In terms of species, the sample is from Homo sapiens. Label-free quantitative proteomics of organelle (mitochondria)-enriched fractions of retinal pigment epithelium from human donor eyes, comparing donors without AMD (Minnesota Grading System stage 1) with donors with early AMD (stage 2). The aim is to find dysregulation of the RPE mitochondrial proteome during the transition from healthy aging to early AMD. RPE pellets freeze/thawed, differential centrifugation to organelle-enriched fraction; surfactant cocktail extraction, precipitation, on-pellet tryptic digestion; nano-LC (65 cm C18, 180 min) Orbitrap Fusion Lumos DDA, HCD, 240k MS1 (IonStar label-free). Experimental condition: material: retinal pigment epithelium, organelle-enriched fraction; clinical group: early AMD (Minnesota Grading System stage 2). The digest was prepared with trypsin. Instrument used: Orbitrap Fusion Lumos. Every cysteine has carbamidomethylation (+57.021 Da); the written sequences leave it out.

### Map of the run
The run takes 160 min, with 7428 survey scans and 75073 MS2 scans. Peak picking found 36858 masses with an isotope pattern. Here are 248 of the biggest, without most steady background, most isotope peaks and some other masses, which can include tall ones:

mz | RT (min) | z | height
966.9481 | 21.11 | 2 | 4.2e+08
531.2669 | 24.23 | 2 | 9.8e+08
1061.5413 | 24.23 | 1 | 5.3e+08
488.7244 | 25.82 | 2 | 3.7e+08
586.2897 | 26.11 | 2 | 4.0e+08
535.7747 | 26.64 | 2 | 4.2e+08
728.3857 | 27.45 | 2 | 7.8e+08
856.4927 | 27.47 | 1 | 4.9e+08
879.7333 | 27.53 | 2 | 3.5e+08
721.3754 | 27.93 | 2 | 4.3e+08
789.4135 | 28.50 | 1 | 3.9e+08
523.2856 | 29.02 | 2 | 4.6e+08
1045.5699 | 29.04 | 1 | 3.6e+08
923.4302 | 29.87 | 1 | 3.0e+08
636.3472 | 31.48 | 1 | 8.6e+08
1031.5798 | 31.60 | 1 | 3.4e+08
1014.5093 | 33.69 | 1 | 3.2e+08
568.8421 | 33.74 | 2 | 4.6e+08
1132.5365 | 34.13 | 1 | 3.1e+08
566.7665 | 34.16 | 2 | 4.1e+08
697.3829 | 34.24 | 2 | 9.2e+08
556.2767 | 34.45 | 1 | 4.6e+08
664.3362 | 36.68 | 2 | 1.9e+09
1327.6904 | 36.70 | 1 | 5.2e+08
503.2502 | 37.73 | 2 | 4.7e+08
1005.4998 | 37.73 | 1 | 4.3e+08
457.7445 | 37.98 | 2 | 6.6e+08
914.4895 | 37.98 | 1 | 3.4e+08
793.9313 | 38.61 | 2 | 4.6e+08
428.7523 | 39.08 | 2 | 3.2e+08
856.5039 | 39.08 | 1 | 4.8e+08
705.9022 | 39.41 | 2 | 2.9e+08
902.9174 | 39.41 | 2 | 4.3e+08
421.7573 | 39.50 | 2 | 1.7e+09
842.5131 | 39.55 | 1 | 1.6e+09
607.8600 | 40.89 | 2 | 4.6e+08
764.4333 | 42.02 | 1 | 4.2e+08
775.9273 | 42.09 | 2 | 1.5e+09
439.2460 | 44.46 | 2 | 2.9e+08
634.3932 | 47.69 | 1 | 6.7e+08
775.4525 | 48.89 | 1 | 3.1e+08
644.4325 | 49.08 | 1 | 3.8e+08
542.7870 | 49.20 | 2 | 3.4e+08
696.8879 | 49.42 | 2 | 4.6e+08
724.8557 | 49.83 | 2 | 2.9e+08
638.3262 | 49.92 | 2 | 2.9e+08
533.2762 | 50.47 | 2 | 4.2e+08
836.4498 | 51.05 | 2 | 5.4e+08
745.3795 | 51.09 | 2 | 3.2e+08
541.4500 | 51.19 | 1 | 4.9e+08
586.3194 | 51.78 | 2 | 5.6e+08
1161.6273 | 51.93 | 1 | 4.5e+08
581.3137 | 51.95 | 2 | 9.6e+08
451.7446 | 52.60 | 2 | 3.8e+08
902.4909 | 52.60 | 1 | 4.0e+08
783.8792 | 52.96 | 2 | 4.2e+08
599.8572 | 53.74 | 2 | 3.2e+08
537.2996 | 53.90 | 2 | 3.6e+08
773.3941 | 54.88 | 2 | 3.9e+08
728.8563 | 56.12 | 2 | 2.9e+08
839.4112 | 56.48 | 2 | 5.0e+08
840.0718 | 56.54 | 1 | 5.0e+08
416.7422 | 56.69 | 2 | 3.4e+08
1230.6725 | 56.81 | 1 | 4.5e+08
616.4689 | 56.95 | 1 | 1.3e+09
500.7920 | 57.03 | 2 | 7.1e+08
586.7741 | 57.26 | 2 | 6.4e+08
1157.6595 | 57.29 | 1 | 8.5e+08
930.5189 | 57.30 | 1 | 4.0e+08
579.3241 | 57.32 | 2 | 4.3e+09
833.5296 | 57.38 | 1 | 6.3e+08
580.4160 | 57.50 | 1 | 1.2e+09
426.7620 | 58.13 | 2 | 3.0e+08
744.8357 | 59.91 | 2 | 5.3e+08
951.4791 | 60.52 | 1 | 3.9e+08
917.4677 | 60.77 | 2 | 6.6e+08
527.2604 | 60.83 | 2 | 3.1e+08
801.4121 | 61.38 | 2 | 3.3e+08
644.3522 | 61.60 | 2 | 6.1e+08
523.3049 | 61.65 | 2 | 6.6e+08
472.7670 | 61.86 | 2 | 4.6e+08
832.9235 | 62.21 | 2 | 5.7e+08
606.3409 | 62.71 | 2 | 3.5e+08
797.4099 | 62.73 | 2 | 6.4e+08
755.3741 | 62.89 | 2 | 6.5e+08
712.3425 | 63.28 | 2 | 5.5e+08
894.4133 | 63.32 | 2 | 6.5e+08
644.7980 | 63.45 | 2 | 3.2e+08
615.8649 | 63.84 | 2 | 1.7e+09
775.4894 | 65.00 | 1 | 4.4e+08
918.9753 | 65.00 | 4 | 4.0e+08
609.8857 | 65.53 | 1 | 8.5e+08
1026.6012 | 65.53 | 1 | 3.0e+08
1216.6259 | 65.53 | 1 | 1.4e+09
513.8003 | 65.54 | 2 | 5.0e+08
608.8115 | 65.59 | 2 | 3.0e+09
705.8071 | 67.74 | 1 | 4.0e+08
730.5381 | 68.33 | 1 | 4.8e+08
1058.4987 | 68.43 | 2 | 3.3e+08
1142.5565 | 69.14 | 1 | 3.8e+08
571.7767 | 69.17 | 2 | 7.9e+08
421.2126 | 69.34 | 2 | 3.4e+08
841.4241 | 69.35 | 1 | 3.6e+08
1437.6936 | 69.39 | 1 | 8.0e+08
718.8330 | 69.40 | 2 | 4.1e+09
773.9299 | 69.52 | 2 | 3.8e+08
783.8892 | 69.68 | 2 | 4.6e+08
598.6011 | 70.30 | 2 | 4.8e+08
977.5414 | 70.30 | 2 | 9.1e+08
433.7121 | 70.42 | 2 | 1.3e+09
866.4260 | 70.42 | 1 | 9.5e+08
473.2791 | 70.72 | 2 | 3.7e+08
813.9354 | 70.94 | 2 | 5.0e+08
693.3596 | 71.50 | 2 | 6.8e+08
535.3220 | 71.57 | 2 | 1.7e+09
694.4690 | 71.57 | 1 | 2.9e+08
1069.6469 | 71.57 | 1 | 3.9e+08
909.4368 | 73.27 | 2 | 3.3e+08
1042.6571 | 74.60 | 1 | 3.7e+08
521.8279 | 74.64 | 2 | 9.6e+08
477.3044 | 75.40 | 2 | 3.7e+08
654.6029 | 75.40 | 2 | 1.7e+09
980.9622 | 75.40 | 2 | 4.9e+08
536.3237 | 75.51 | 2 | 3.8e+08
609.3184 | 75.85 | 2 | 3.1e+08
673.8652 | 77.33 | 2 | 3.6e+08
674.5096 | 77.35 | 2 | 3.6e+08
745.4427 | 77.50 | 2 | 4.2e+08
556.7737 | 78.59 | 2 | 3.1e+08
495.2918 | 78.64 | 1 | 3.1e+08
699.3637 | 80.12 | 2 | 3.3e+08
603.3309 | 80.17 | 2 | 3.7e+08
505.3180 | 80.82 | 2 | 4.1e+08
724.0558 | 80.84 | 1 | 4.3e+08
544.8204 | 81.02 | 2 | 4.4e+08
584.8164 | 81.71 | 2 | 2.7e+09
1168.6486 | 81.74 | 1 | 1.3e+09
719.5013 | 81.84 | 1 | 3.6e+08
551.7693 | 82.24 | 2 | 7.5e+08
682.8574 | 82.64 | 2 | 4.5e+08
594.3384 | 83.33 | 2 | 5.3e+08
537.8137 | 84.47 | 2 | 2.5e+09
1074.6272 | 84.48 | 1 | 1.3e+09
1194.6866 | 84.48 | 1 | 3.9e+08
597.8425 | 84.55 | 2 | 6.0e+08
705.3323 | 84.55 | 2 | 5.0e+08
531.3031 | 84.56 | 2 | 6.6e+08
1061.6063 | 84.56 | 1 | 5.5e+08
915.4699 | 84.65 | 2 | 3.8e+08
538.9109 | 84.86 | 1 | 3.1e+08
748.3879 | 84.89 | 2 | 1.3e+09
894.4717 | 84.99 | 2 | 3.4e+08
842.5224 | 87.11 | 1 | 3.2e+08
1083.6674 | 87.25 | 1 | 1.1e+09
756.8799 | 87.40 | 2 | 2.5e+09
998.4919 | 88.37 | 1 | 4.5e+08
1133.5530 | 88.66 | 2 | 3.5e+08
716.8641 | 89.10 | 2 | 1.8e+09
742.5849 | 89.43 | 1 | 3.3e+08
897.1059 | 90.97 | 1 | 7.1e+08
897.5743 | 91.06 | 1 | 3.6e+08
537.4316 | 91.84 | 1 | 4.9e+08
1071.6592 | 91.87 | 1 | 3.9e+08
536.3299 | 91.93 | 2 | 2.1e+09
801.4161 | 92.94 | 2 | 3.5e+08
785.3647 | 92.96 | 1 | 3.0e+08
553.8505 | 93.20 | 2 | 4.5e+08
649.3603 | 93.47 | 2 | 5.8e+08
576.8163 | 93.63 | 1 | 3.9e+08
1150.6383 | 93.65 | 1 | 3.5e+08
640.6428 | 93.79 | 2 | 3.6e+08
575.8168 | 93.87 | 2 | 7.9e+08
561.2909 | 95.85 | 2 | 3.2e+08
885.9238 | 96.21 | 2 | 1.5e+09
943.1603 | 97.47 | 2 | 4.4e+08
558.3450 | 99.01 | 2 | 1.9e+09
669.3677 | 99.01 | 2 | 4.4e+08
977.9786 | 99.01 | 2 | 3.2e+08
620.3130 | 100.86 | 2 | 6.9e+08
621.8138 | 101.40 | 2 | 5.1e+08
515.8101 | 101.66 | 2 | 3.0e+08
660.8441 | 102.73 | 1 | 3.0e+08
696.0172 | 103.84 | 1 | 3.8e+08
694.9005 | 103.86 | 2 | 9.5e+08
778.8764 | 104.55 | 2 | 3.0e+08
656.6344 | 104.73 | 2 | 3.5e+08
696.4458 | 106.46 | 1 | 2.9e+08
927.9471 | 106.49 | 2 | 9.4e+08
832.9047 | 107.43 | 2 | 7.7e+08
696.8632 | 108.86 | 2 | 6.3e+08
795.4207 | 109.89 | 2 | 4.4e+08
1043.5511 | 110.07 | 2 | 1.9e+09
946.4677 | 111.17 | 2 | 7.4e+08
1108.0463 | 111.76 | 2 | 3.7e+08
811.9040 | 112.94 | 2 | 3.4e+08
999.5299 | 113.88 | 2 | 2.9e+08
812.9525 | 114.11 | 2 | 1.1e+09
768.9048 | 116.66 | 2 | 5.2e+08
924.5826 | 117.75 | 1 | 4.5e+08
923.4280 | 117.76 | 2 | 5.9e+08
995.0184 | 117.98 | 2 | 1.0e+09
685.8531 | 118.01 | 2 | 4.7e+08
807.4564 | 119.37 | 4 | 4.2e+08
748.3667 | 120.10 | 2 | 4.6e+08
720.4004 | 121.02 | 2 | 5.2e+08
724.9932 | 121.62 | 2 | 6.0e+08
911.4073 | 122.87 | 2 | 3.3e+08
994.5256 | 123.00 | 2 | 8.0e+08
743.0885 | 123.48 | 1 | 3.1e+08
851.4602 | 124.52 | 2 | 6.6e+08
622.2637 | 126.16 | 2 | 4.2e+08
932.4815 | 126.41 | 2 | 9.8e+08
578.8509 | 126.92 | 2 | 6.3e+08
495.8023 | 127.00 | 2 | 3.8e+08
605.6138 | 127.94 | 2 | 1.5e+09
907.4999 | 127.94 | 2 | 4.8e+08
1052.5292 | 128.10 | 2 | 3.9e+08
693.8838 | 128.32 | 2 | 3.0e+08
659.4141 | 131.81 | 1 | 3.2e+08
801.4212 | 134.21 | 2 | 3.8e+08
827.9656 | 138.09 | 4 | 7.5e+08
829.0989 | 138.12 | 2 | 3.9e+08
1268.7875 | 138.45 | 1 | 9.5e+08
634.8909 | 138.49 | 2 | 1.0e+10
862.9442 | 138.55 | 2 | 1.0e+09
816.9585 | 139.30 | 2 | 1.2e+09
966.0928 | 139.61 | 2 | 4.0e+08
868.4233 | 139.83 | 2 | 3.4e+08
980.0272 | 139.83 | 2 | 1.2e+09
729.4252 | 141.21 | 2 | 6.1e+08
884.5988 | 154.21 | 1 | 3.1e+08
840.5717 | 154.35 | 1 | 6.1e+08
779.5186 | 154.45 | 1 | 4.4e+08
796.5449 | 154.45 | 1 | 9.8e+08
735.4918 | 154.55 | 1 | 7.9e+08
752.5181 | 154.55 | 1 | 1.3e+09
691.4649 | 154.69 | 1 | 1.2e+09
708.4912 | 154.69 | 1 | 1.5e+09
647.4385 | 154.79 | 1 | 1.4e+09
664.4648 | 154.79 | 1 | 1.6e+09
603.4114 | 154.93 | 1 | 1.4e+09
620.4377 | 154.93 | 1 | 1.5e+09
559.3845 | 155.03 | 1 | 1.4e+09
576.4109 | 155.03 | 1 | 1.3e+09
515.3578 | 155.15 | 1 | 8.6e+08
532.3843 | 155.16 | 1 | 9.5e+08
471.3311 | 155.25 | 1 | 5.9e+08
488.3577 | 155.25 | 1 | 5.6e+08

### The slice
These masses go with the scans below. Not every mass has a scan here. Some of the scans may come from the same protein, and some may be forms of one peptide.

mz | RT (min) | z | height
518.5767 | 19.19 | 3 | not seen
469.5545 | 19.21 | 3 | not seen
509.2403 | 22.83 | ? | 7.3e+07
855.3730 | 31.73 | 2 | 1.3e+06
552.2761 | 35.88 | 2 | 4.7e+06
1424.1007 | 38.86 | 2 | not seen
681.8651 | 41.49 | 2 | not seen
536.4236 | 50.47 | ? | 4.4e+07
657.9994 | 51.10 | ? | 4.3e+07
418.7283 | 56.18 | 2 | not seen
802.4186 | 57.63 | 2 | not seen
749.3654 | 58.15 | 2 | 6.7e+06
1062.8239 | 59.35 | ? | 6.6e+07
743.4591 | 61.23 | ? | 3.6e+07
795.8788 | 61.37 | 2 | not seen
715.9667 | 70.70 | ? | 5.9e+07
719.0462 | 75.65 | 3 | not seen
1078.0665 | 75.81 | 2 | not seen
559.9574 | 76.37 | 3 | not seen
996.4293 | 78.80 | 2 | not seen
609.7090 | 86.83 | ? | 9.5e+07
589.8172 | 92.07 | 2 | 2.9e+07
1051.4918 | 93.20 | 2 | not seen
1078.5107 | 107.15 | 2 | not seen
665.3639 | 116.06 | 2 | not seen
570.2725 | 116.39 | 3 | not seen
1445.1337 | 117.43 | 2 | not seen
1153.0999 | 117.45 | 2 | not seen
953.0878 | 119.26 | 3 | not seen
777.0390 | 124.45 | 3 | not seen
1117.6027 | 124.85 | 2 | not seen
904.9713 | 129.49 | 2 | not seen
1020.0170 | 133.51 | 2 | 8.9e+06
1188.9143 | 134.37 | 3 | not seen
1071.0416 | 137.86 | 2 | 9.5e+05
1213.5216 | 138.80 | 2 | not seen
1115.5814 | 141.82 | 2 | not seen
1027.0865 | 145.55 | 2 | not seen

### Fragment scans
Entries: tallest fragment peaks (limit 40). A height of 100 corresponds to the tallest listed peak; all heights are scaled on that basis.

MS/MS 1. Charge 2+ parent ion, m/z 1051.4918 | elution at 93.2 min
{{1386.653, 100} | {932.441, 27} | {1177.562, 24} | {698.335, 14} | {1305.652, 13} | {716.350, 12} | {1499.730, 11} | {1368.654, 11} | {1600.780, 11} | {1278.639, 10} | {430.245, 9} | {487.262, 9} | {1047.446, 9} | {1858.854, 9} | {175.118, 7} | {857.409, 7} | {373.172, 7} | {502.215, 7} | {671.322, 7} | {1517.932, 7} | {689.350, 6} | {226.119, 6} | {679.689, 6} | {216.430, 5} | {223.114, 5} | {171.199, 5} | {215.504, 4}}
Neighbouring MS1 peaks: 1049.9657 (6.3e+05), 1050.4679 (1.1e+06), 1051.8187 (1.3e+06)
Ion assignments:
175.118: y1
226.119: b2-H2O
373.172: b3
430.245: y4
487.262: y5
502.215: b4
671.322: y6-H2O
698.335: b6-H2O
716.350: b6
857.409: y7-H2O
932.441: y8
1368.654: y12-H2O
1386.653: y12
1499.730: y13
1600.780: y14
1858.854: y16
Sequences that fit:
1. DKEETLPLEDGWW(ox)GPGTR: 0.40
2. DKEETLPLEDGW(ox)WGPGTR: 0.35
3. other: 0.25
Localization is not certain.

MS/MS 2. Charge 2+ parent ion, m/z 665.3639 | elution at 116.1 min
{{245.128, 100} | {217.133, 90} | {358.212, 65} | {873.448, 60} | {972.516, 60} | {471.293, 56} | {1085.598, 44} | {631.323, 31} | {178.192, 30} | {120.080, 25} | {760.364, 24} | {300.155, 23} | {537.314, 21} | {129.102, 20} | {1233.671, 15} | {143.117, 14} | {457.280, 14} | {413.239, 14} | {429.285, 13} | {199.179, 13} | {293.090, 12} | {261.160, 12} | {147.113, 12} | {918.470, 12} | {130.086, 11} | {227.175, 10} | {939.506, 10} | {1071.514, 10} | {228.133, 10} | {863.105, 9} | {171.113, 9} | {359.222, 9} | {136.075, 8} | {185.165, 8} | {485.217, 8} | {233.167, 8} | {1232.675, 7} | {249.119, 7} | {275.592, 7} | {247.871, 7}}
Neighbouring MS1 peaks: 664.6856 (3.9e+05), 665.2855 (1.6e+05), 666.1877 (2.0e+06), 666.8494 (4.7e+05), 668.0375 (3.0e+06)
Ion assignments:
120.080: immonium F
129.102: y1-H2O
130.086: y1-NH3
147.113: y1
217.133: a2
228.133: internal-NL
233.167: internal-FL-CO
245.128: b2
261.160: internal-FL
358.212: b3
429.285: a4
457.280: b4
471.293: y4
485.217: internal-CPNL
631.323: y5
760.364: y6
873.448: y7
972.516: y8
1085.598: y9
1232.675: y10
Sequences that fit:
1. PFLVLECPNLK: 0.99

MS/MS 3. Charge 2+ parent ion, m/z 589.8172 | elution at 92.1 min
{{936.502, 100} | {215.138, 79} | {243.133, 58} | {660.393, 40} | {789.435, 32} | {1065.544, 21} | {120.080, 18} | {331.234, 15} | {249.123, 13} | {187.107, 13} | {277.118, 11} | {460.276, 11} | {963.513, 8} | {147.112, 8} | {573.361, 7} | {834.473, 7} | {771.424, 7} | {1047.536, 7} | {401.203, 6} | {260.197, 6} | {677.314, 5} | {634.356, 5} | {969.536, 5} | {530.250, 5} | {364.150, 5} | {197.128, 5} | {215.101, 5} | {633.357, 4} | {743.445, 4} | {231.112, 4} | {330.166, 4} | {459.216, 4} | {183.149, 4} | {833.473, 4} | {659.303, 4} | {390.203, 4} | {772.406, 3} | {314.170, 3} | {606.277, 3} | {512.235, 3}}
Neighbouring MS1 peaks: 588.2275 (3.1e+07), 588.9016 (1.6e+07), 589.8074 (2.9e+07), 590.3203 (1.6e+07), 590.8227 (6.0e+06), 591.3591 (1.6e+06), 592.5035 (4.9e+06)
Ion assignments:
120.080: immonium F
147.112: y1
215.138: a2
243.133: b2
249.123: internal-EF-CO
260.197: y2
277.118: internal-EF
314.170: internal-LEA
330.166: internal-ESL
331.234: y3
364.150: internal-FES
390.203: b3
401.203: internal-SLEA
460.276: y4
573.361: y5
606.277: b5
660.393: y6
771.424: y7-H2O
772.406: y7-NH3
789.435: y7
936.502: y8
1047.536: y9-H2O
1065.544: y9
Sequences that fit:
1. LEFESLEALK: 0.99

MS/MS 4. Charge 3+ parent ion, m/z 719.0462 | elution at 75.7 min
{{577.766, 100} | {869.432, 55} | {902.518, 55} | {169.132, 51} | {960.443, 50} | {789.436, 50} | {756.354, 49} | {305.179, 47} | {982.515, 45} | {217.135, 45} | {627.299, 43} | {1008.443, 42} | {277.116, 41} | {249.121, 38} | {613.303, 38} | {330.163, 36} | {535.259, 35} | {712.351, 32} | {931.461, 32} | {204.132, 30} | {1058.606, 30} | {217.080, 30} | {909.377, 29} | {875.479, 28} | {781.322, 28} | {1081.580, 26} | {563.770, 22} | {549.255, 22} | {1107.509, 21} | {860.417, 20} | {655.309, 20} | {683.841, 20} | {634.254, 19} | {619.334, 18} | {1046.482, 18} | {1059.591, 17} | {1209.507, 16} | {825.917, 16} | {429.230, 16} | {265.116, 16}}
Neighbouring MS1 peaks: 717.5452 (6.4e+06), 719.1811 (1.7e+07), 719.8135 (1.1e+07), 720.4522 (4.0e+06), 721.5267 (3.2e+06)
Ion assignments:
204.132: y2
249.121: a2
277.116: b2
305.179: y3
330.163: b5^2
549.255: b9^2
577.766: b10^2
619.334: y6
627.299: b11^2
683.841: b12^2
712.351: b13^2
756.354: b6
789.436: y8
825.917: b15^2
860.417: b16-H2O^2
869.432: b16^2
875.479: y17^2
902.518: y9
960.443: b8
1058.606: y11
Sequences that fit:
1. FEEPRPGFHGVLGINSITGK: 0.99

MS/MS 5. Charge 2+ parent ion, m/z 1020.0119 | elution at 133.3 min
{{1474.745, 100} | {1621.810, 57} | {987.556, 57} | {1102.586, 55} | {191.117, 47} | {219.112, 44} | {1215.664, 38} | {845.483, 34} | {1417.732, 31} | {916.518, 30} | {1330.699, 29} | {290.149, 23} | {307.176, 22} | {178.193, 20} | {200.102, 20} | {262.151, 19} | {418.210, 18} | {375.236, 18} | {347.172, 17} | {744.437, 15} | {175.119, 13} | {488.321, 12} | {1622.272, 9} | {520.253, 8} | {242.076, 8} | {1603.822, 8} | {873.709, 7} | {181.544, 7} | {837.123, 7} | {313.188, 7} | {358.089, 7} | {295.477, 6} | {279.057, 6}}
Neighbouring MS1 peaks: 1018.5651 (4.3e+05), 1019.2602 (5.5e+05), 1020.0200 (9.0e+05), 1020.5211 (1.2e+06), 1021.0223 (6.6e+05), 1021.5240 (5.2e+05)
Ion assignments:
175.119: y1
191.117: a2
200.102: internal-AQ
219.112: b2
262.151: y2
290.149: b3
347.172: internal-FAQ
375.236: y3
418.210: b4
488.321: y4
744.437: y6
845.483: y7
916.518: y8
987.556: y9
1102.586: y10
1215.664: y11
1330.699: y12
1417.732: y13
1474.745: y14
1603.822: y15-H2O
1621.810: y15
Sequences that fit:
1. AFAQFGSDLDAATQQLLSR: 0.99

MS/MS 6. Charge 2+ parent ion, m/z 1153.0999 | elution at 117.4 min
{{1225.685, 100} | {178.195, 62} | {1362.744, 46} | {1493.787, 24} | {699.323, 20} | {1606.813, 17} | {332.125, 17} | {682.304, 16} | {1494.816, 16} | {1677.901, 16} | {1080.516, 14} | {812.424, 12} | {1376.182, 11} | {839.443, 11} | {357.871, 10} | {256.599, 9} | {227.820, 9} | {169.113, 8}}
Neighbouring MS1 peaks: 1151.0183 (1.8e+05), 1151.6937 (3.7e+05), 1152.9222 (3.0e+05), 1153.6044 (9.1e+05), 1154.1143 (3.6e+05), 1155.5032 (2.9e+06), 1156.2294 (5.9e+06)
Ion assignments:
682.304: b7-NH3
699.323: b7
812.424: b8
839.443: y16^2
1080.516: b10
1225.685: y12
1362.744: y13
1493.787: y14
1677.901: y16
Sequences that fit:
1. NDLDAVALMHPDGSAVVVVLNR: 0.60
2. other: 0.40

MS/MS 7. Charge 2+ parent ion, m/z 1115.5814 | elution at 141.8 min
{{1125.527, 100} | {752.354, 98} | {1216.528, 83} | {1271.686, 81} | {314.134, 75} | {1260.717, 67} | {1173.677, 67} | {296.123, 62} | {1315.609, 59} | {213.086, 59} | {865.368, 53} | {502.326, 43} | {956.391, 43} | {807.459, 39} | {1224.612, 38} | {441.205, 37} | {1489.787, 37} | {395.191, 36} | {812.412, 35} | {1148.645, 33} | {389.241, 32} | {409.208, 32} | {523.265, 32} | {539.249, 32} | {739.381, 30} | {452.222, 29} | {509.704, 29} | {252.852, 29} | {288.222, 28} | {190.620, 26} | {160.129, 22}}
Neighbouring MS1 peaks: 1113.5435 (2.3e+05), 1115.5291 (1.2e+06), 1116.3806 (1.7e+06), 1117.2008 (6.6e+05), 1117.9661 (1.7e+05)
Ion assignments:
213.086: b2
296.123: b3-H2O
314.134: b3
389.241: y3
395.191: b4-H2O
502.326: y4
539.249: b6-H2O
807.459: y7
1173.677: y11
1260.717: y12
1489.787: y14
Sequences that fit:
1. PDTVGSALNDSPVGLAAYILEK: 0.90

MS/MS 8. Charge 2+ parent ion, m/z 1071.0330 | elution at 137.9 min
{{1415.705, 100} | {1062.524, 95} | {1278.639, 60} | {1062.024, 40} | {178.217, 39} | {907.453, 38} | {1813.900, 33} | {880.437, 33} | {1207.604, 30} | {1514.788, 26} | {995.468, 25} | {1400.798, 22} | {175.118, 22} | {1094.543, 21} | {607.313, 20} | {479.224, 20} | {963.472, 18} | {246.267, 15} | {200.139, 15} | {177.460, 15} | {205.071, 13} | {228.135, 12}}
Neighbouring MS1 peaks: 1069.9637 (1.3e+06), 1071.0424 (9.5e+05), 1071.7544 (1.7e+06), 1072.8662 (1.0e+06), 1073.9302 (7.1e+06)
Ion assignments:
175.118: y1
479.224: b5-NH3
607.313: y5
880.437: y7
907.453: y16^2
995.468: y8
1062.024: p-H2O^2
1062.524: p-NH3^2
1094.543: y9
1207.604: y10
1278.639: y11
1415.705: y12
1514.788: y13
1813.900: y16
Sequences that fit:
1. QAQPAMVHALVDCLGEFVR: 0.99

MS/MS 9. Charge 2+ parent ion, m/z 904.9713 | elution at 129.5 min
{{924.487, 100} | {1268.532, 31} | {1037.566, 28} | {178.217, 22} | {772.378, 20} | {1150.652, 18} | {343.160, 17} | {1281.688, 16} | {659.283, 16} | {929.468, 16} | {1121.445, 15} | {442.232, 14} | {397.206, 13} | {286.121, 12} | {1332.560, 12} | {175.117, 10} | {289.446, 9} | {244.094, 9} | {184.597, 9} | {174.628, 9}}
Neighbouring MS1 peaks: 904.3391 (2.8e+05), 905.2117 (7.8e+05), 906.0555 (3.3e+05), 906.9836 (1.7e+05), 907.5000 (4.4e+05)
Ion assignments:
175.117: y1
286.121: b3
397.206: internal-PEAV
659.283: b6
772.378: b7
924.487: y9
1037.566: y10
1150.652: y11
1281.688: y12
Sequences that fit:
1. PGMLEMLLPGQPEAVAR: 0.90

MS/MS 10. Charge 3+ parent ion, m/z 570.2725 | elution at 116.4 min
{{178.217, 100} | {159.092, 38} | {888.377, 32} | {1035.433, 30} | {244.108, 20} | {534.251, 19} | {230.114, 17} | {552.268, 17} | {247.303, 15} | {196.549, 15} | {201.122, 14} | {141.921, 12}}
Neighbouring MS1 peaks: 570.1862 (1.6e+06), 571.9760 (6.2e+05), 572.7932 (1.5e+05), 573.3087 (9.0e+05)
Ion assignments: none
Sequences that fit: no peptide assigned

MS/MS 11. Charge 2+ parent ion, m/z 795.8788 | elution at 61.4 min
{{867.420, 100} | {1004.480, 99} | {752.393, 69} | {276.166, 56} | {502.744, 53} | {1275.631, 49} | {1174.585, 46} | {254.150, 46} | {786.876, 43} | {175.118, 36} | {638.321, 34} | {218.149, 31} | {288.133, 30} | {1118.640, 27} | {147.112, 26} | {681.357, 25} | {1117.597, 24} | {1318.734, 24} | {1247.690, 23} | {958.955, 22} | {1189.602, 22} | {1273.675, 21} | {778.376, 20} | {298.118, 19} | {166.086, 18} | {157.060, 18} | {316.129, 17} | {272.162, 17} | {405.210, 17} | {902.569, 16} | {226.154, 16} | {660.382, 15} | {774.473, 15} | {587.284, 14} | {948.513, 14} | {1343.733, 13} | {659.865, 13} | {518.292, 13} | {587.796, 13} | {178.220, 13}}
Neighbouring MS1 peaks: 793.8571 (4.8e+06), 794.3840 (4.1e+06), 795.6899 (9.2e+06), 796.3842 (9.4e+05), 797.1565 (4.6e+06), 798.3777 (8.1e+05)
Ion assignments:
175.118: y1
254.150: internal-TGL-H2O
272.162: internal-TGL
276.166: y2
288.133: a2
298.118: b2-H2O
316.129: b2
405.210: y3
502.744: y8^2
518.292: y4
587.284: b5
587.796: y10^2
638.321: y11^2
681.357: y5
752.393: y6
786.876: p-H2O^2
867.420: y7
1004.480: y8
1174.585: y10
1275.631: y11
Sequences that fit:
1. EWTGLHDAYLETR: 0.99

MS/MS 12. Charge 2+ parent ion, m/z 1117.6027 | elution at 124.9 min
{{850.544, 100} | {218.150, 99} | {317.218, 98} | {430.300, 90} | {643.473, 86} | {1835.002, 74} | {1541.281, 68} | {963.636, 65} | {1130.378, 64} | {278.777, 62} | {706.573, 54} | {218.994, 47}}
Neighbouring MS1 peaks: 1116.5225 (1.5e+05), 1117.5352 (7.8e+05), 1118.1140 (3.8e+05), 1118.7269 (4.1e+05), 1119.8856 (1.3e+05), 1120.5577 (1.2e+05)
Ion assignments:
218.150: y2
317.218: y3
430.300: y4
850.544: y8
963.636: y9
1835.002: y16
Sequences that fit:
1. ISQAEEEDQQLLGHLLLVAK: 0.90

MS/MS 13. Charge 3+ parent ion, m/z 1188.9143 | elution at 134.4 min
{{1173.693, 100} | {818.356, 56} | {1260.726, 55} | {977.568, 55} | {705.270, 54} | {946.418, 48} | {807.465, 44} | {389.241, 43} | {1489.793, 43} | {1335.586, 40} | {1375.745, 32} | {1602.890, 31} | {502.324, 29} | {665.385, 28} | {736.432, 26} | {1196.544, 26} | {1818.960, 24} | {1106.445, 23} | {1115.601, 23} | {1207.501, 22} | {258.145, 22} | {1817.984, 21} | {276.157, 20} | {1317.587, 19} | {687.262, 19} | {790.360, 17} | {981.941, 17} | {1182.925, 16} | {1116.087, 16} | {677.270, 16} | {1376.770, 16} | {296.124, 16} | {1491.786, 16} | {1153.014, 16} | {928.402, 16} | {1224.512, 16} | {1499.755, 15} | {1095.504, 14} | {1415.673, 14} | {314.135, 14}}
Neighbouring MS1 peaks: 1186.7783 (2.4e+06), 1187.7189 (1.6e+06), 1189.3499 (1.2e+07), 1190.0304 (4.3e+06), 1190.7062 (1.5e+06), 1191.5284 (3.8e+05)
Compared with scan 7, the neutral mass is about 1334.57 Da heavier. Recurring here: scan 7's y3, y4, y7, y11, y12 and y14.
Ion assignments:
258.145: y2-H2O
276.157: y2
296.124: internal-PDT-H2O
314.135: internal-PDT
389.241: y3
502.324: y4
665.385: y5
677.270: a6
687.262: b6-H2O
705.270: b6
736.432: y6
790.360: a7
807.465: y7
818.356: b7
928.402: b8-H2O
946.418: b8
977.568: y9
981.941: b18^2
1095.504: b20^2
1106.445: b9
1115.601: y22^2
1153.014: b21^2
1173.693: y11
1182.925: p-H2O^3
1196.544: b22^2
1207.501: b10
1260.726: y12
1317.587: b11-H2O
1335.586: b11
1375.745: y13
1489.793: y14
1602.890: y15
1817.984: y18
Sequences that fit:
1. ESGYMHIQCTKPDTVGSALNDSPVGLAAYILEK: 0.99

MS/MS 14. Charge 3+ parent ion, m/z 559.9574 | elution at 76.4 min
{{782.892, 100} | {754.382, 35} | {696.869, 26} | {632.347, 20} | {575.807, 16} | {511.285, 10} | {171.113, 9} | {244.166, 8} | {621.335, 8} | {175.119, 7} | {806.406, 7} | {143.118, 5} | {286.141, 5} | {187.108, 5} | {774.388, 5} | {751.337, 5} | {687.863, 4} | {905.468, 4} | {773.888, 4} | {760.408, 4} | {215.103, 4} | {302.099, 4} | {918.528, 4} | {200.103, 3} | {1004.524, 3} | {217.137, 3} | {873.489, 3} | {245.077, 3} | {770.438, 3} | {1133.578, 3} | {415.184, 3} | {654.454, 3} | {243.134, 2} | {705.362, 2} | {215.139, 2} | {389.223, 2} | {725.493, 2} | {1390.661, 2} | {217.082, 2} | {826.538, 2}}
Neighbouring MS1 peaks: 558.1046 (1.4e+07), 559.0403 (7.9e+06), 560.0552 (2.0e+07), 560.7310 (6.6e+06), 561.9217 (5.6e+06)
Ion assignments:
143.118: a2
171.113: b2
175.119: y1
187.108: internal-SV
215.139: internal-EL-CO
217.082: internal-DE-CO
243.134: internal-EL
245.077: internal-DE
286.141: b3
302.099: internal-GDE
389.223: y6^2
415.184: b4
511.285: y8^2
575.807: y9^2
621.335: y5
632.347: y10^2
687.863: y11-H2O^2
696.869: y11^2
754.382: y12^2
760.408: y6-NH3
773.888: y13-H2O^2
774.388: y13-NH3^2
782.892: y13^2
873.489: y7-NH3
1133.578: y9-NH3
Sequences that fit:
1. LGDELEMIRPSVYR: 0.99

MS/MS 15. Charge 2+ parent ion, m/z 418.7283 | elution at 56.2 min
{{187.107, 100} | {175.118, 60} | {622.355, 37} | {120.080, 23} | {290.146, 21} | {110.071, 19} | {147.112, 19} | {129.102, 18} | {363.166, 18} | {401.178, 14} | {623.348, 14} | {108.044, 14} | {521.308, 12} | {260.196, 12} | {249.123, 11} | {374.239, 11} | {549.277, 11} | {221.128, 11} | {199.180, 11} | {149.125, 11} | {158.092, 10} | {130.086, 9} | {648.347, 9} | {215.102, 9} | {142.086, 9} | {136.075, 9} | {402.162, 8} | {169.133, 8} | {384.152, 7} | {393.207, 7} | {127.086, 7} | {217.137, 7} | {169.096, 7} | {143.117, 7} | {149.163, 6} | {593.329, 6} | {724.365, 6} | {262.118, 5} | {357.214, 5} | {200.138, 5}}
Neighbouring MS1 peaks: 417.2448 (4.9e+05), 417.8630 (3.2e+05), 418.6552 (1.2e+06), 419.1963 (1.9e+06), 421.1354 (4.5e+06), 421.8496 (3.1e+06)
Ion assignments:
120.080: immonium F
129.102: y1-H2O
130.086: y1-NH3
147.112: y1
187.107: a2
215.102: b2
221.128: internal-TF-CO
249.123: internal-TF
260.196: y2
262.118: internal-FN
357.214: y3-NH3
363.166: internal-TFN
374.239: y3
521.308: y4
622.355: y5
Sequences that fit:
1. DVTFNLK: 0.99

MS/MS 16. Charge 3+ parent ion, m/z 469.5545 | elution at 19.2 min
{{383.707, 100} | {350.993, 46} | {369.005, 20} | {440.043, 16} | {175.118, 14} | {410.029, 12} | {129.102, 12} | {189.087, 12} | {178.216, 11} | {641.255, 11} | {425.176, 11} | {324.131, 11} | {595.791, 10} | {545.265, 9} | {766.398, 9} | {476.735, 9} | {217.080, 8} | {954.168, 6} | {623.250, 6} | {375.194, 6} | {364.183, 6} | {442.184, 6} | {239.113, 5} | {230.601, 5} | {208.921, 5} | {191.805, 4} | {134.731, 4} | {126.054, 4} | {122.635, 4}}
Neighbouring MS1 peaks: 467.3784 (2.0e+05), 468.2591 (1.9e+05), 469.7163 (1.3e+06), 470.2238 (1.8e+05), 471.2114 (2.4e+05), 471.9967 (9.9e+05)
Ion assignments:
175.118: y1
189.087: a2
217.080: b2
239.113: internal-TH
324.131: internal-HAD
375.194: y6-NH3^2
383.707: y6^2
425.176: internal-THAD
476.735: y8^2
545.265: y9^2
595.791: y10^2
623.250: b6-H2O
641.255: b6
766.398: y6
Sequences that fit:
1. SETHADPHNSRR: 0.90

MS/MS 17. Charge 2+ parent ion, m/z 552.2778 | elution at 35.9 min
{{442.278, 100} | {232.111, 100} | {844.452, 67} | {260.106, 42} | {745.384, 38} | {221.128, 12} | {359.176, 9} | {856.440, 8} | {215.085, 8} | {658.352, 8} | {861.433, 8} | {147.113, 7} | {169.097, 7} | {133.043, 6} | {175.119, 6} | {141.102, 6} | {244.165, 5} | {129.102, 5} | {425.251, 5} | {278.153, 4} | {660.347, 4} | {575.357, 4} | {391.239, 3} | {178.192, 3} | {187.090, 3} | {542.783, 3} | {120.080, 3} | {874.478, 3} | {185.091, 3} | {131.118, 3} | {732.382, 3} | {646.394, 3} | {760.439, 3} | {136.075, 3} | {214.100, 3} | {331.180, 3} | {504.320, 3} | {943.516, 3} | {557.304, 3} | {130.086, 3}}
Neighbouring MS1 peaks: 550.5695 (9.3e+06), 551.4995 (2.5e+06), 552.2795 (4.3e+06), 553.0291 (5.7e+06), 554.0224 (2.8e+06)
Ion assignments:
133.043: a1
175.119: y1
232.111: a2
260.106: b2
331.180: a3
359.176: b3
425.251: y4-NH3
442.278: y4
557.304: y5
658.352: y6
745.384: y7
844.452: y8
943.516: y9
Sequences that fit:
1. CVVSTDPGLR: 0.99

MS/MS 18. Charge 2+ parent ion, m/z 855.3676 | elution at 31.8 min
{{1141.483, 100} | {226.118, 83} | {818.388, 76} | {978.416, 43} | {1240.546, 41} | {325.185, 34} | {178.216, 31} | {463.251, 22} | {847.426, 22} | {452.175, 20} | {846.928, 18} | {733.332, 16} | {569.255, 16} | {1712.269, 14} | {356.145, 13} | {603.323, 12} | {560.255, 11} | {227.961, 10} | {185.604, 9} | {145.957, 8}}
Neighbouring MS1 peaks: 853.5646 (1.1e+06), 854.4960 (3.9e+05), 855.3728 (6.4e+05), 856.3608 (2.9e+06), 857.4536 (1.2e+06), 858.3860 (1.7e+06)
Ion assignments:
226.118: internal-PQ
325.185: internal-PQV
356.145: internal-PEE
452.175: b4-H2O
463.251: y5
569.255: b5
733.332: y13^2
818.388: y8
978.416: y9
1141.483: y10
1240.546: y11
Sequences that fit:
1. EDPQVYCPEETGGTK: 0.90

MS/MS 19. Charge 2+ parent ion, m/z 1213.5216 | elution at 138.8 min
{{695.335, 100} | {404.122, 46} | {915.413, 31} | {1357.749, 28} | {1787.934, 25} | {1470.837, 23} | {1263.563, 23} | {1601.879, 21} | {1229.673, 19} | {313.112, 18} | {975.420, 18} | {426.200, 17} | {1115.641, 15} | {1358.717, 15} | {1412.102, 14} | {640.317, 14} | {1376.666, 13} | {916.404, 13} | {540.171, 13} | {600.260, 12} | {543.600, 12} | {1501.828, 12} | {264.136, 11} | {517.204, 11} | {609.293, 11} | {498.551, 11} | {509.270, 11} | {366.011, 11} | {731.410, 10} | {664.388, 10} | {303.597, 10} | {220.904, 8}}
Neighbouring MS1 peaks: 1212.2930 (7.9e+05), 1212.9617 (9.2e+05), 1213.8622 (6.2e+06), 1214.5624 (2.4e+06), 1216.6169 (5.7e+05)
Ion assignments:
404.122: b3
517.204: b4
695.335: y6
915.413: y8
1263.563: y11
1376.666: y12
Sequences that fit:
1. NECLWTDMLSNFGYP(ox)GYQSK: 0.35
2. other: 0.65

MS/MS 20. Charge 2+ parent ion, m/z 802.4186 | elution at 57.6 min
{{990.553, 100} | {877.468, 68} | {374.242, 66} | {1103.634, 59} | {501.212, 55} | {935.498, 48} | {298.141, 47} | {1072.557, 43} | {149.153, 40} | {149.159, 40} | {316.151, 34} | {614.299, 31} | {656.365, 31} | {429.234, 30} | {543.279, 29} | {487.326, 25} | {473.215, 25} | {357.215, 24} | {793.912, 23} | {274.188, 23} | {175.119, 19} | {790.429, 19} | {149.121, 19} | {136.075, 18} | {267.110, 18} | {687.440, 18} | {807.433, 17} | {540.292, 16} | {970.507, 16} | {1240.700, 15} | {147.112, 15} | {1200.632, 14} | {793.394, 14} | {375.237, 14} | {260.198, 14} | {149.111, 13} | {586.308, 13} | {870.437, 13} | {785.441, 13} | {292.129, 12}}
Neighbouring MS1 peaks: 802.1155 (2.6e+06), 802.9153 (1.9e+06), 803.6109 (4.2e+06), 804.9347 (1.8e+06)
Ion assignments:
136.075: immonium Y
175.119: y1
274.188: y2
473.215: a4
501.212: b4
540.292: y4
614.299: b5
790.429: y6
793.912: p-NH3^2
877.468: y7
990.553: y8
1103.634: y9
1240.700: y10
Sequences that fit:
1. AYEHILSHLHEVR: 0.99

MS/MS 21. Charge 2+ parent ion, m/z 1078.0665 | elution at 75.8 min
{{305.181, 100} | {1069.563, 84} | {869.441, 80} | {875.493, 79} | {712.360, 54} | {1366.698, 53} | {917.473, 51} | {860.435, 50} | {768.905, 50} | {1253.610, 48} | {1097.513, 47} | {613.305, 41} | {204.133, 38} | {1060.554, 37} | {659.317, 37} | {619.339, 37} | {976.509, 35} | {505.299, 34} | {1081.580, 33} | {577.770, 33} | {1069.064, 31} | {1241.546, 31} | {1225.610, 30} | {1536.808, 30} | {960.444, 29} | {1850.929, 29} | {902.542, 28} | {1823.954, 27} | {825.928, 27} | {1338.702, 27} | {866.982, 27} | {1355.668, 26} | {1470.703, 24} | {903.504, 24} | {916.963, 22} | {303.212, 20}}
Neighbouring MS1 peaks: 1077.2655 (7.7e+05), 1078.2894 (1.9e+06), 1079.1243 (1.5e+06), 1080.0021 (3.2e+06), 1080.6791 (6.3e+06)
The same neutral mass as scan 4, at another charge and at about the same time. Shared peaks include that scan's b10^2, b13^2, b15^2, b16^2, y2, y3, y6 and y17^2.
Ion assignments:
204.133: y2
305.181: y3
505.299: y5
577.770: b10^2
619.339: y6
659.317: b5
712.360: b13^2
768.905: b14^2
825.928: b15^2
860.435: b16-H2O^2
866.982: y17-NH3^2
869.441: b16^2
875.493: y17^2
902.542: y9
916.963: b17-H2O^2
917.473: b17-NH3^2
960.444: b8
976.509: b18^2
1069.064: p-H2O^2
1069.563: p-NH3^2
1097.513: b9
1225.610: a11
1253.610: b11
1338.702: a12
1366.698: b12
1536.808: b14
1850.929: b17
Sequences that fit:
1. FEEPRPGFHGVLGINSITGK: 0.99

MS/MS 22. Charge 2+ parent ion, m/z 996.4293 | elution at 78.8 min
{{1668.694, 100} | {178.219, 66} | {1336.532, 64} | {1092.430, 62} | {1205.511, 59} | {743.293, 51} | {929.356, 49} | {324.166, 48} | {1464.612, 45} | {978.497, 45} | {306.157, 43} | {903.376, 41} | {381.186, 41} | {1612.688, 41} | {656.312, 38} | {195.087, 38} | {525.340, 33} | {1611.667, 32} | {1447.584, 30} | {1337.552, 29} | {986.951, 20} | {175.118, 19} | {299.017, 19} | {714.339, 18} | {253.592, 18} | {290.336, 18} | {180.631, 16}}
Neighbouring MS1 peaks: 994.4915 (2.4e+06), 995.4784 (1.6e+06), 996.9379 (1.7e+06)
Ion assignments:
175.118: y1
195.087: internal-HG
306.157: b3-H2O
324.166: b3
381.186: b4
656.312: b6
743.293: y5
903.376: y14^2
929.356: y7
1092.430: y8
1205.511: y9
1336.532: y10
1447.584: y11-NH3
1464.612: y11
1611.667: y12
1668.694: y13
Sequences that fit:
1. SVHGFQMLYADCYMNR: 0.99

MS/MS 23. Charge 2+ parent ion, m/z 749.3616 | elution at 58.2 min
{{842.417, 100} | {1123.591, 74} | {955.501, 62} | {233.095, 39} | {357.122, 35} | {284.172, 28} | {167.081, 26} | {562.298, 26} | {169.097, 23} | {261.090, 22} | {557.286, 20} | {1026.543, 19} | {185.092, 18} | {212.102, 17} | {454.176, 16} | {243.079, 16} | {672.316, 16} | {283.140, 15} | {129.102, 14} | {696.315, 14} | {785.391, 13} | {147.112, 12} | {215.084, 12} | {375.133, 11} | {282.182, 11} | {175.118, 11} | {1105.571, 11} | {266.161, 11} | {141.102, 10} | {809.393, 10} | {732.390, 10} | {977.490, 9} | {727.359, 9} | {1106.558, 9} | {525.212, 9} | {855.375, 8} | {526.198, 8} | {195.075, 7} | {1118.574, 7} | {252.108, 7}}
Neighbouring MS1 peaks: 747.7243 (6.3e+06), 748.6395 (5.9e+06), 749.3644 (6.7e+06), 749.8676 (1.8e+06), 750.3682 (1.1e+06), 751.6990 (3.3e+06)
Ion assignments:
129.102: y1-H2O
141.102: internal-PA-CO
147.112: y1
169.097: internal-PA
212.102: internal-NP
233.095: a2
243.079: b2-H2O
261.090: b2
266.161: y2-H2O
282.182: internal-PAL
283.140: internal-NPA
284.172: y2
357.122: b3-H2O
375.133: b3
454.176: b4-H2O
525.212: b5-H2O
526.198: b5-NH3
557.286: y4
562.298: y10^2
672.316: y5
785.391: y6
809.393: b8-NH3
842.417: y7
955.501: y8
1026.543: y9
1105.571: y10-H2O
1106.558: y10-NH3
1123.591: y10
Sequences that fit:
1. EMNPALGIDCLHK: 0.99

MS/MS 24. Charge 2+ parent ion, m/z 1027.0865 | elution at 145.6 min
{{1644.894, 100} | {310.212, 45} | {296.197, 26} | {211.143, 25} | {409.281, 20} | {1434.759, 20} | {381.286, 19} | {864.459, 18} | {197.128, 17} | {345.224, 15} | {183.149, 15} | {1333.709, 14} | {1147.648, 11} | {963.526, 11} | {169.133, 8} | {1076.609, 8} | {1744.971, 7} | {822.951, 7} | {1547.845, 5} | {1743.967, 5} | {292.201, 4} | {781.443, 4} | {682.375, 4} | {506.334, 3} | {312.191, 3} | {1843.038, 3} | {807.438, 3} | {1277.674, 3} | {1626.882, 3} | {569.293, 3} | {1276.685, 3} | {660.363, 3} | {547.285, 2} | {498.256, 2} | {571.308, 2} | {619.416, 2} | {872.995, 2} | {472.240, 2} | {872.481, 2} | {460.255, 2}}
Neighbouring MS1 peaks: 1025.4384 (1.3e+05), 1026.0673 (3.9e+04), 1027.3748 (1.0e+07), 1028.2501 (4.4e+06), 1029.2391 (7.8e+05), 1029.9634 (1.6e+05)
Ion assignments:
169.133: internal-PV-CO
183.149: a2
197.128: internal-PV
211.143: b2
292.201: b3-H2O
296.197: internal-PVV
310.212: b3
312.191: internal-PIT
345.224: y3
381.286: a4
409.281: b4
460.255: y4
498.256: internal-PITGE
506.334: b5
547.285: y5
569.293: internal-PITGEA
619.416: b6
660.363: y6
807.438: y7
822.951: y16^2
864.459: y8
872.481: y17^2
963.526: y9
1076.609: y10
1147.648: y11
1276.685: y12
1333.709: y13
1434.759: y14
1547.845: y15
1626.882: y16-H2O
1644.894: y16
1743.967: y17
1744.971: y17 13C
1843.038: y18
Sequences that fit:
1. LPVVPITGEALVGFLSDLGR: 0.99

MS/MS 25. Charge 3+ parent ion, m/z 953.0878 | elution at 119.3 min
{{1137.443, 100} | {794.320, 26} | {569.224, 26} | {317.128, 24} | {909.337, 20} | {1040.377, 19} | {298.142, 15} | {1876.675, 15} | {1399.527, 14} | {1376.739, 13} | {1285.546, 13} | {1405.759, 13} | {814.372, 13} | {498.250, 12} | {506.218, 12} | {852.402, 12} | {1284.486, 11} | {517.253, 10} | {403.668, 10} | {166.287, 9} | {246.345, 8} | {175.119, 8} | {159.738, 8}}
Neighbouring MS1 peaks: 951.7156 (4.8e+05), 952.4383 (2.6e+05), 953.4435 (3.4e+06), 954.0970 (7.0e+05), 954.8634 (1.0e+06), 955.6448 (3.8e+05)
Ion assignments:
175.119: y1
317.128: b3
506.218: y4
517.253: b5
569.224: y10^2
794.320: y7
909.337: y8
1040.377: y9
1137.443: y10
1284.486: y11
1399.527: y12
Sequences that fit:
1. GVCISP(ox)EAIVTADGADFPMDSSNGNCR selected as M+1: 0.90

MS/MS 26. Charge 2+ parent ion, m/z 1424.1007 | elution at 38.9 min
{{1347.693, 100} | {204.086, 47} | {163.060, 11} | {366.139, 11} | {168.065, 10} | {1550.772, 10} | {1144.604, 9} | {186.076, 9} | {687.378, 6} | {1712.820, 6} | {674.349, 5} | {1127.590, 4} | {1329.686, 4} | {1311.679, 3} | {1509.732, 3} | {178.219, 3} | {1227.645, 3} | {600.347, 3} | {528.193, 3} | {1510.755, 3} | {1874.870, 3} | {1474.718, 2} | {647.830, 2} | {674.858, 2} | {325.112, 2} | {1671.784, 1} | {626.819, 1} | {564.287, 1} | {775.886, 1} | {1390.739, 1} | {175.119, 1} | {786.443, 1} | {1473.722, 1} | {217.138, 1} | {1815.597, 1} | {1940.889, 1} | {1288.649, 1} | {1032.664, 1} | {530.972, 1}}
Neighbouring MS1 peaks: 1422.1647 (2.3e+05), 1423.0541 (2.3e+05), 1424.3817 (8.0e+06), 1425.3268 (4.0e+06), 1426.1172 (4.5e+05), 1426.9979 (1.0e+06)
Ion assignments:
168.065: HexNAc-2H2O
175.119: y1
186.076: HexNAc-H2O
204.086: HexNAc
366.139: HexHexNAc
528.193: Hex2HexNAc
600.347: y6
687.378: y7
786.443: y8
1509.732: Y1+Fuc
1712.820: Y2+Fuc
Sequences that fit:
1. IM(ox)N(HexNAc2Hex7Fuc1)VSGGPITR: 0.90

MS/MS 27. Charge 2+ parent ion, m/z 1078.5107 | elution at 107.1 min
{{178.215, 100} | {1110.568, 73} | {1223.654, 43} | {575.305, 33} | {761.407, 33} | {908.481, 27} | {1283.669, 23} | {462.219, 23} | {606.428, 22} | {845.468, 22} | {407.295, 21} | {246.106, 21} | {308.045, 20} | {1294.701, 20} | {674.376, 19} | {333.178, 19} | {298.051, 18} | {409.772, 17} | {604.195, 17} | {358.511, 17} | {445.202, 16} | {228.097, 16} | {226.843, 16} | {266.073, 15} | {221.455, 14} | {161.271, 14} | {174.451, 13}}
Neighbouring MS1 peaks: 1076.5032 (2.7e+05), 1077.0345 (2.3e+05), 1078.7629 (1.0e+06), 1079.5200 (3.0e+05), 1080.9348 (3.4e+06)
Ion assignments:
228.097: b3-H2O
246.106: b3
333.178: y3
462.219: y4
575.305: y5
674.376: y6
761.407: y7
908.481: y8
1110.568: y10
1223.654: y11
1294.701: y12
Sequences that fit:
1. SASLDNGGCALTTFSVLEGEK: 0.99

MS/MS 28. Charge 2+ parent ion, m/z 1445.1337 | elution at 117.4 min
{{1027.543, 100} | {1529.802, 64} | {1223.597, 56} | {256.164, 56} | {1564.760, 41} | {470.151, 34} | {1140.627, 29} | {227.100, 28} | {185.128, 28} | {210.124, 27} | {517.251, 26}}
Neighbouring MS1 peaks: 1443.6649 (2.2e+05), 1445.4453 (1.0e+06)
Ion assignments:
470.151: b4
1027.543: y10
1140.627: y11
1529.802: y14
Sequences that fit:
1. (pyro)-QENDFNPDECQPYELPDGSVVINAR: 0.60
2. other: 0.40

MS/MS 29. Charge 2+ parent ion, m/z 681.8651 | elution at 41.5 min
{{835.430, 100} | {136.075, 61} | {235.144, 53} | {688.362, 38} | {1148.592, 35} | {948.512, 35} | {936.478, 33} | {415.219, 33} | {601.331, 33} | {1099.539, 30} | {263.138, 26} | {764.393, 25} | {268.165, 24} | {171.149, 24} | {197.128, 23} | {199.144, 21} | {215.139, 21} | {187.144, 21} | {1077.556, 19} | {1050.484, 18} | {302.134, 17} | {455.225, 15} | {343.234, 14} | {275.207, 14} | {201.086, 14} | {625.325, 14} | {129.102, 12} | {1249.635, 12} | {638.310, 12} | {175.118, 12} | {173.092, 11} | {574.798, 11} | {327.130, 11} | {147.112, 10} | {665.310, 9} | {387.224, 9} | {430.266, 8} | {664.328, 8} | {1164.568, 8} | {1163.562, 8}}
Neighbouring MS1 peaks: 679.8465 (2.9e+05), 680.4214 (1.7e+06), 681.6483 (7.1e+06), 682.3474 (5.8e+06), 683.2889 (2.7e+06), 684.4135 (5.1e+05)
Ion assignments:
129.102: y1-H2O
147.112: y1
173.092: internal-TA
187.144: a2
197.128: b2-H2O
201.086: internal-AE
215.139: b2
268.165: b3-H2O
275.207: y2
302.134: internal-TAE
327.130: internal-PND
387.224: a4
415.219: b4
455.225: internal-PNDK
574.798: y10^2
601.331: y5
625.325: y11^2
688.362: y6
835.430: y7
948.512: y8
1077.556: y9
1148.592: y10
1249.635: y11
Sequences that fit:
1. ITAEIFSPNDKK: 0.99

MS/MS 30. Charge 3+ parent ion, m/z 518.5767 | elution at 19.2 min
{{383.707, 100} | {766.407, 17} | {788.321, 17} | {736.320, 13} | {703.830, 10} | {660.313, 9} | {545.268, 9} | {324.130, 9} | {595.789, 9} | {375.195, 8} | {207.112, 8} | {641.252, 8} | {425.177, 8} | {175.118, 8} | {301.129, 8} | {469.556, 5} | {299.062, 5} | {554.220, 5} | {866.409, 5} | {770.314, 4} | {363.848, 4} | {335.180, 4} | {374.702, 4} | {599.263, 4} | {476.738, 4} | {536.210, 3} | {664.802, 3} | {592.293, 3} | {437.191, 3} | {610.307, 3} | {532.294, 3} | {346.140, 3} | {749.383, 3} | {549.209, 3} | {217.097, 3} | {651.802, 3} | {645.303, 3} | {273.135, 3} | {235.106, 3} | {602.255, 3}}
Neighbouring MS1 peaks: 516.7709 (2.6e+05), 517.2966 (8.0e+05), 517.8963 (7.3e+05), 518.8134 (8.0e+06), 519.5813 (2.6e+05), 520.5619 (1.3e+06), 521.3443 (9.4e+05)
Relative to scan 16, this peptide measures about 147.07 Da heavier. The peaks in common include scan 16's y1, y6, y6^2, y8^2, y9^2 and y10^2. Shifted by that mass: scan 16's b6 to 788.321 (b7 here).
Ion assignments:
175.118: y1
207.112: a2
217.097: b2-H2O
235.106: b2
324.130: internal-HAD
335.180: y5^2
346.140: b3-H2O
374.702: y6-H2O^2
375.195: y6-NH3^2
383.707: y6^2
425.177: internal-THAD
469.556: y12^3
476.738: y8^2
532.294: y4
545.268: y9^2
592.293: internal-PHNSR
595.789: y10^2
602.255: b5
651.802: y11-NH3^2
660.313: y11^2
703.830: y12^2
749.383: y6-NH3
766.407: y6
770.314: b7-H2O
788.321: b7
Sequences that fit:
1. FSETHADPHNSRR: 0.99

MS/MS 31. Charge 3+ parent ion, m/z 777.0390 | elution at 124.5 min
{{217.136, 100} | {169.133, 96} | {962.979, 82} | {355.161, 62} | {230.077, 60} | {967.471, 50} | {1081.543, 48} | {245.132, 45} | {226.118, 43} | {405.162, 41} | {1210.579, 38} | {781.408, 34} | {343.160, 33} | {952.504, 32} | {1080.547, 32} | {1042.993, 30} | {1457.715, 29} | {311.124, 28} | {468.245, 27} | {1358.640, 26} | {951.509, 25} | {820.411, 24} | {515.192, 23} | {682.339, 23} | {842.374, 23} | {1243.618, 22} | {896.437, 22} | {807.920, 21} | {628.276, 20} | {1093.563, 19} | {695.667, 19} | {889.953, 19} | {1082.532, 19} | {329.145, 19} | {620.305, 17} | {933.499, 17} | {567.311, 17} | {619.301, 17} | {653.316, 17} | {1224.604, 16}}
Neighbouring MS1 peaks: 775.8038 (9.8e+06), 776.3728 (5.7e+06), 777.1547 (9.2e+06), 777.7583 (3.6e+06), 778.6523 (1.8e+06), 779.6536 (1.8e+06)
Ion assignments:
217.136: a2
226.118: internal-PQ
245.132: b2
311.124: y2
355.161: internal-PQE
405.162: b3
468.245: internal-PQEI
515.192: internal-CPQE
567.311: internal-PQEIV
653.316: y5
682.339: internal-PQEIVD
695.667: y17^3
781.408: y6
896.437: y7
962.979: y16^2
967.471: y8
1042.993: y17^2
1080.547: y9
1082.532: b18-H2O^2
1243.618: y10
1358.640: y11
1457.715: y12
Sequences that fit:
1. LMCPQEIVDYIADKKDVYE: 0.99

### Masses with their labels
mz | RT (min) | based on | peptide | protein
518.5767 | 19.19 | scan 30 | FSETHADPHNSRR | SCD
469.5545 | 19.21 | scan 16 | SETHADPHNSRR | SCD
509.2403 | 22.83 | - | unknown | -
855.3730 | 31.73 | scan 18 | EDPQVYCPEETGGTK | GBA2
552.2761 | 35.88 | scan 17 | CVVSTDPGLR | BOK
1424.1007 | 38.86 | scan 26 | IM(ox)N(HexNAc2Hex7Fuc1)VSGGPITR | ABCA4
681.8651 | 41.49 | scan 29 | ITAEIFSPNDKK | OSBPL9
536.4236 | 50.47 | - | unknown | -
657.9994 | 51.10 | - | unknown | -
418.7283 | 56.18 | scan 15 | DVTFNLK | OSBPL9
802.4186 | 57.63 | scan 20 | AYEHILSHLHEVR | CA14
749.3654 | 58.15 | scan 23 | EMNPALGIDCLHK | CCT5
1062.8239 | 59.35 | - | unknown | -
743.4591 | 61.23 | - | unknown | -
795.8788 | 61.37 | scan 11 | EWTGLHDAYLETR | SMPD2
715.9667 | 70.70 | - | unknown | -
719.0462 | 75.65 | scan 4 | FEEPRPGFHGVLGINSITGK | ANO10
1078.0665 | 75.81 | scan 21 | FEEPRPGFHGVLGINSITGK | ANO10
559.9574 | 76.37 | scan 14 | LGDELEMIRPSVYR | BOK
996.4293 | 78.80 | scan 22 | SVHGFQMLYADCYMNR | DHCR24
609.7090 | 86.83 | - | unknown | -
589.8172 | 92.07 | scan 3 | LEFESLEALK | ANO10
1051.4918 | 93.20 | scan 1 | DKEETLPLEDGWW(ox)GPGTR (only a guess) | EPHX1, if the peptide is right
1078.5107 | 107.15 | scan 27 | SASLDNGGCALTTFSVLEGEK | SOAT1
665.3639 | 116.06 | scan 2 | PFLVLECPNLK | OSTC
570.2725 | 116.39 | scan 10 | unknown | -
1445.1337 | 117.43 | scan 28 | (pyro)-QENDFNPDECQPYELPDGSVVINAR (uncertain) | NEU1, if the peptide is right
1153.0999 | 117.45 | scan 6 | NDLDAVALMHPDGSAVVVVLNR (uncertain) | GBA1, if the peptide is right
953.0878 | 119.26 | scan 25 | GVCISP(ox)EAIVTADGADFPMDSSNGNCR selected as M+1 | FRZB
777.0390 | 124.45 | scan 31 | LMCPQEIVDYIADKKDVYE | NDUFAB1
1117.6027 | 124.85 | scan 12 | ISQAEEEDQQLLGHLLLVAK | HINT2
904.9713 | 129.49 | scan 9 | PGMLEMLLPGQPEAVAR | GSS
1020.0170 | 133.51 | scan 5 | AFAQFGSDLDAATQQLLSR | ATP5F1A
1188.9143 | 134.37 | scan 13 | ESGYMHIQCTKPDTVGSALNDSPVGLAAYILEK | EPHX1
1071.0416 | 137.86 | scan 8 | QAQPAMVHALVDCLGEFVR | BOK
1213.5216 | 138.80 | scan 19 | NECLWTDMLSNFGYP(ox)GYQSK (only a guess) | TIMP3, if the peptide is right
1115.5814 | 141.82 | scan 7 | PDTVGSALNDSPVGLAAYILEK | EPHX1
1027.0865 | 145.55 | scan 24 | LPVVPITGEALVGFLSDLGR | ABCA4

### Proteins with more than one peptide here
- Scans 3, 4 and 21: 2 peptides of Anoctamin-10 (ANO10, Q9NW15). These scans cover residues 281-300 and 627-636 of its 660 residues.
- Scans 7 and 13: 2 peptides of Epoxide hydrolase 1 (EPHX1, P07099). These scans cover residues 296-328 of its 455 residues. Scan 1 may belong here too.
- Scans 8, 14 and 17: 3 peptides of Bcl-2-related ovarian killer protein (BOK, Q9UMX3). These scans cover residues 73-86, 140-158 and 177-186 of its 212 residues.
- Scans 15 and 29: 2 peptides of Oxysterol-binding protein-related protein 9 (OSBPL9, Q96SU4). These scans cover residues 605-616 and 671-677 of its 736 residues.
- Scans 16 and 30: 2 peptides of Stearoyl-CoA desaturase (SCD, O00767). These scans cover residues 163-175 of its 359 residues.
- Scans 24 and 26: 2 peptides of Retinal-specific phospholipid-transporting ATPase ABCA4 (ABCA4, P78363). These scans cover residues 1566-1596 of its 2273 residues.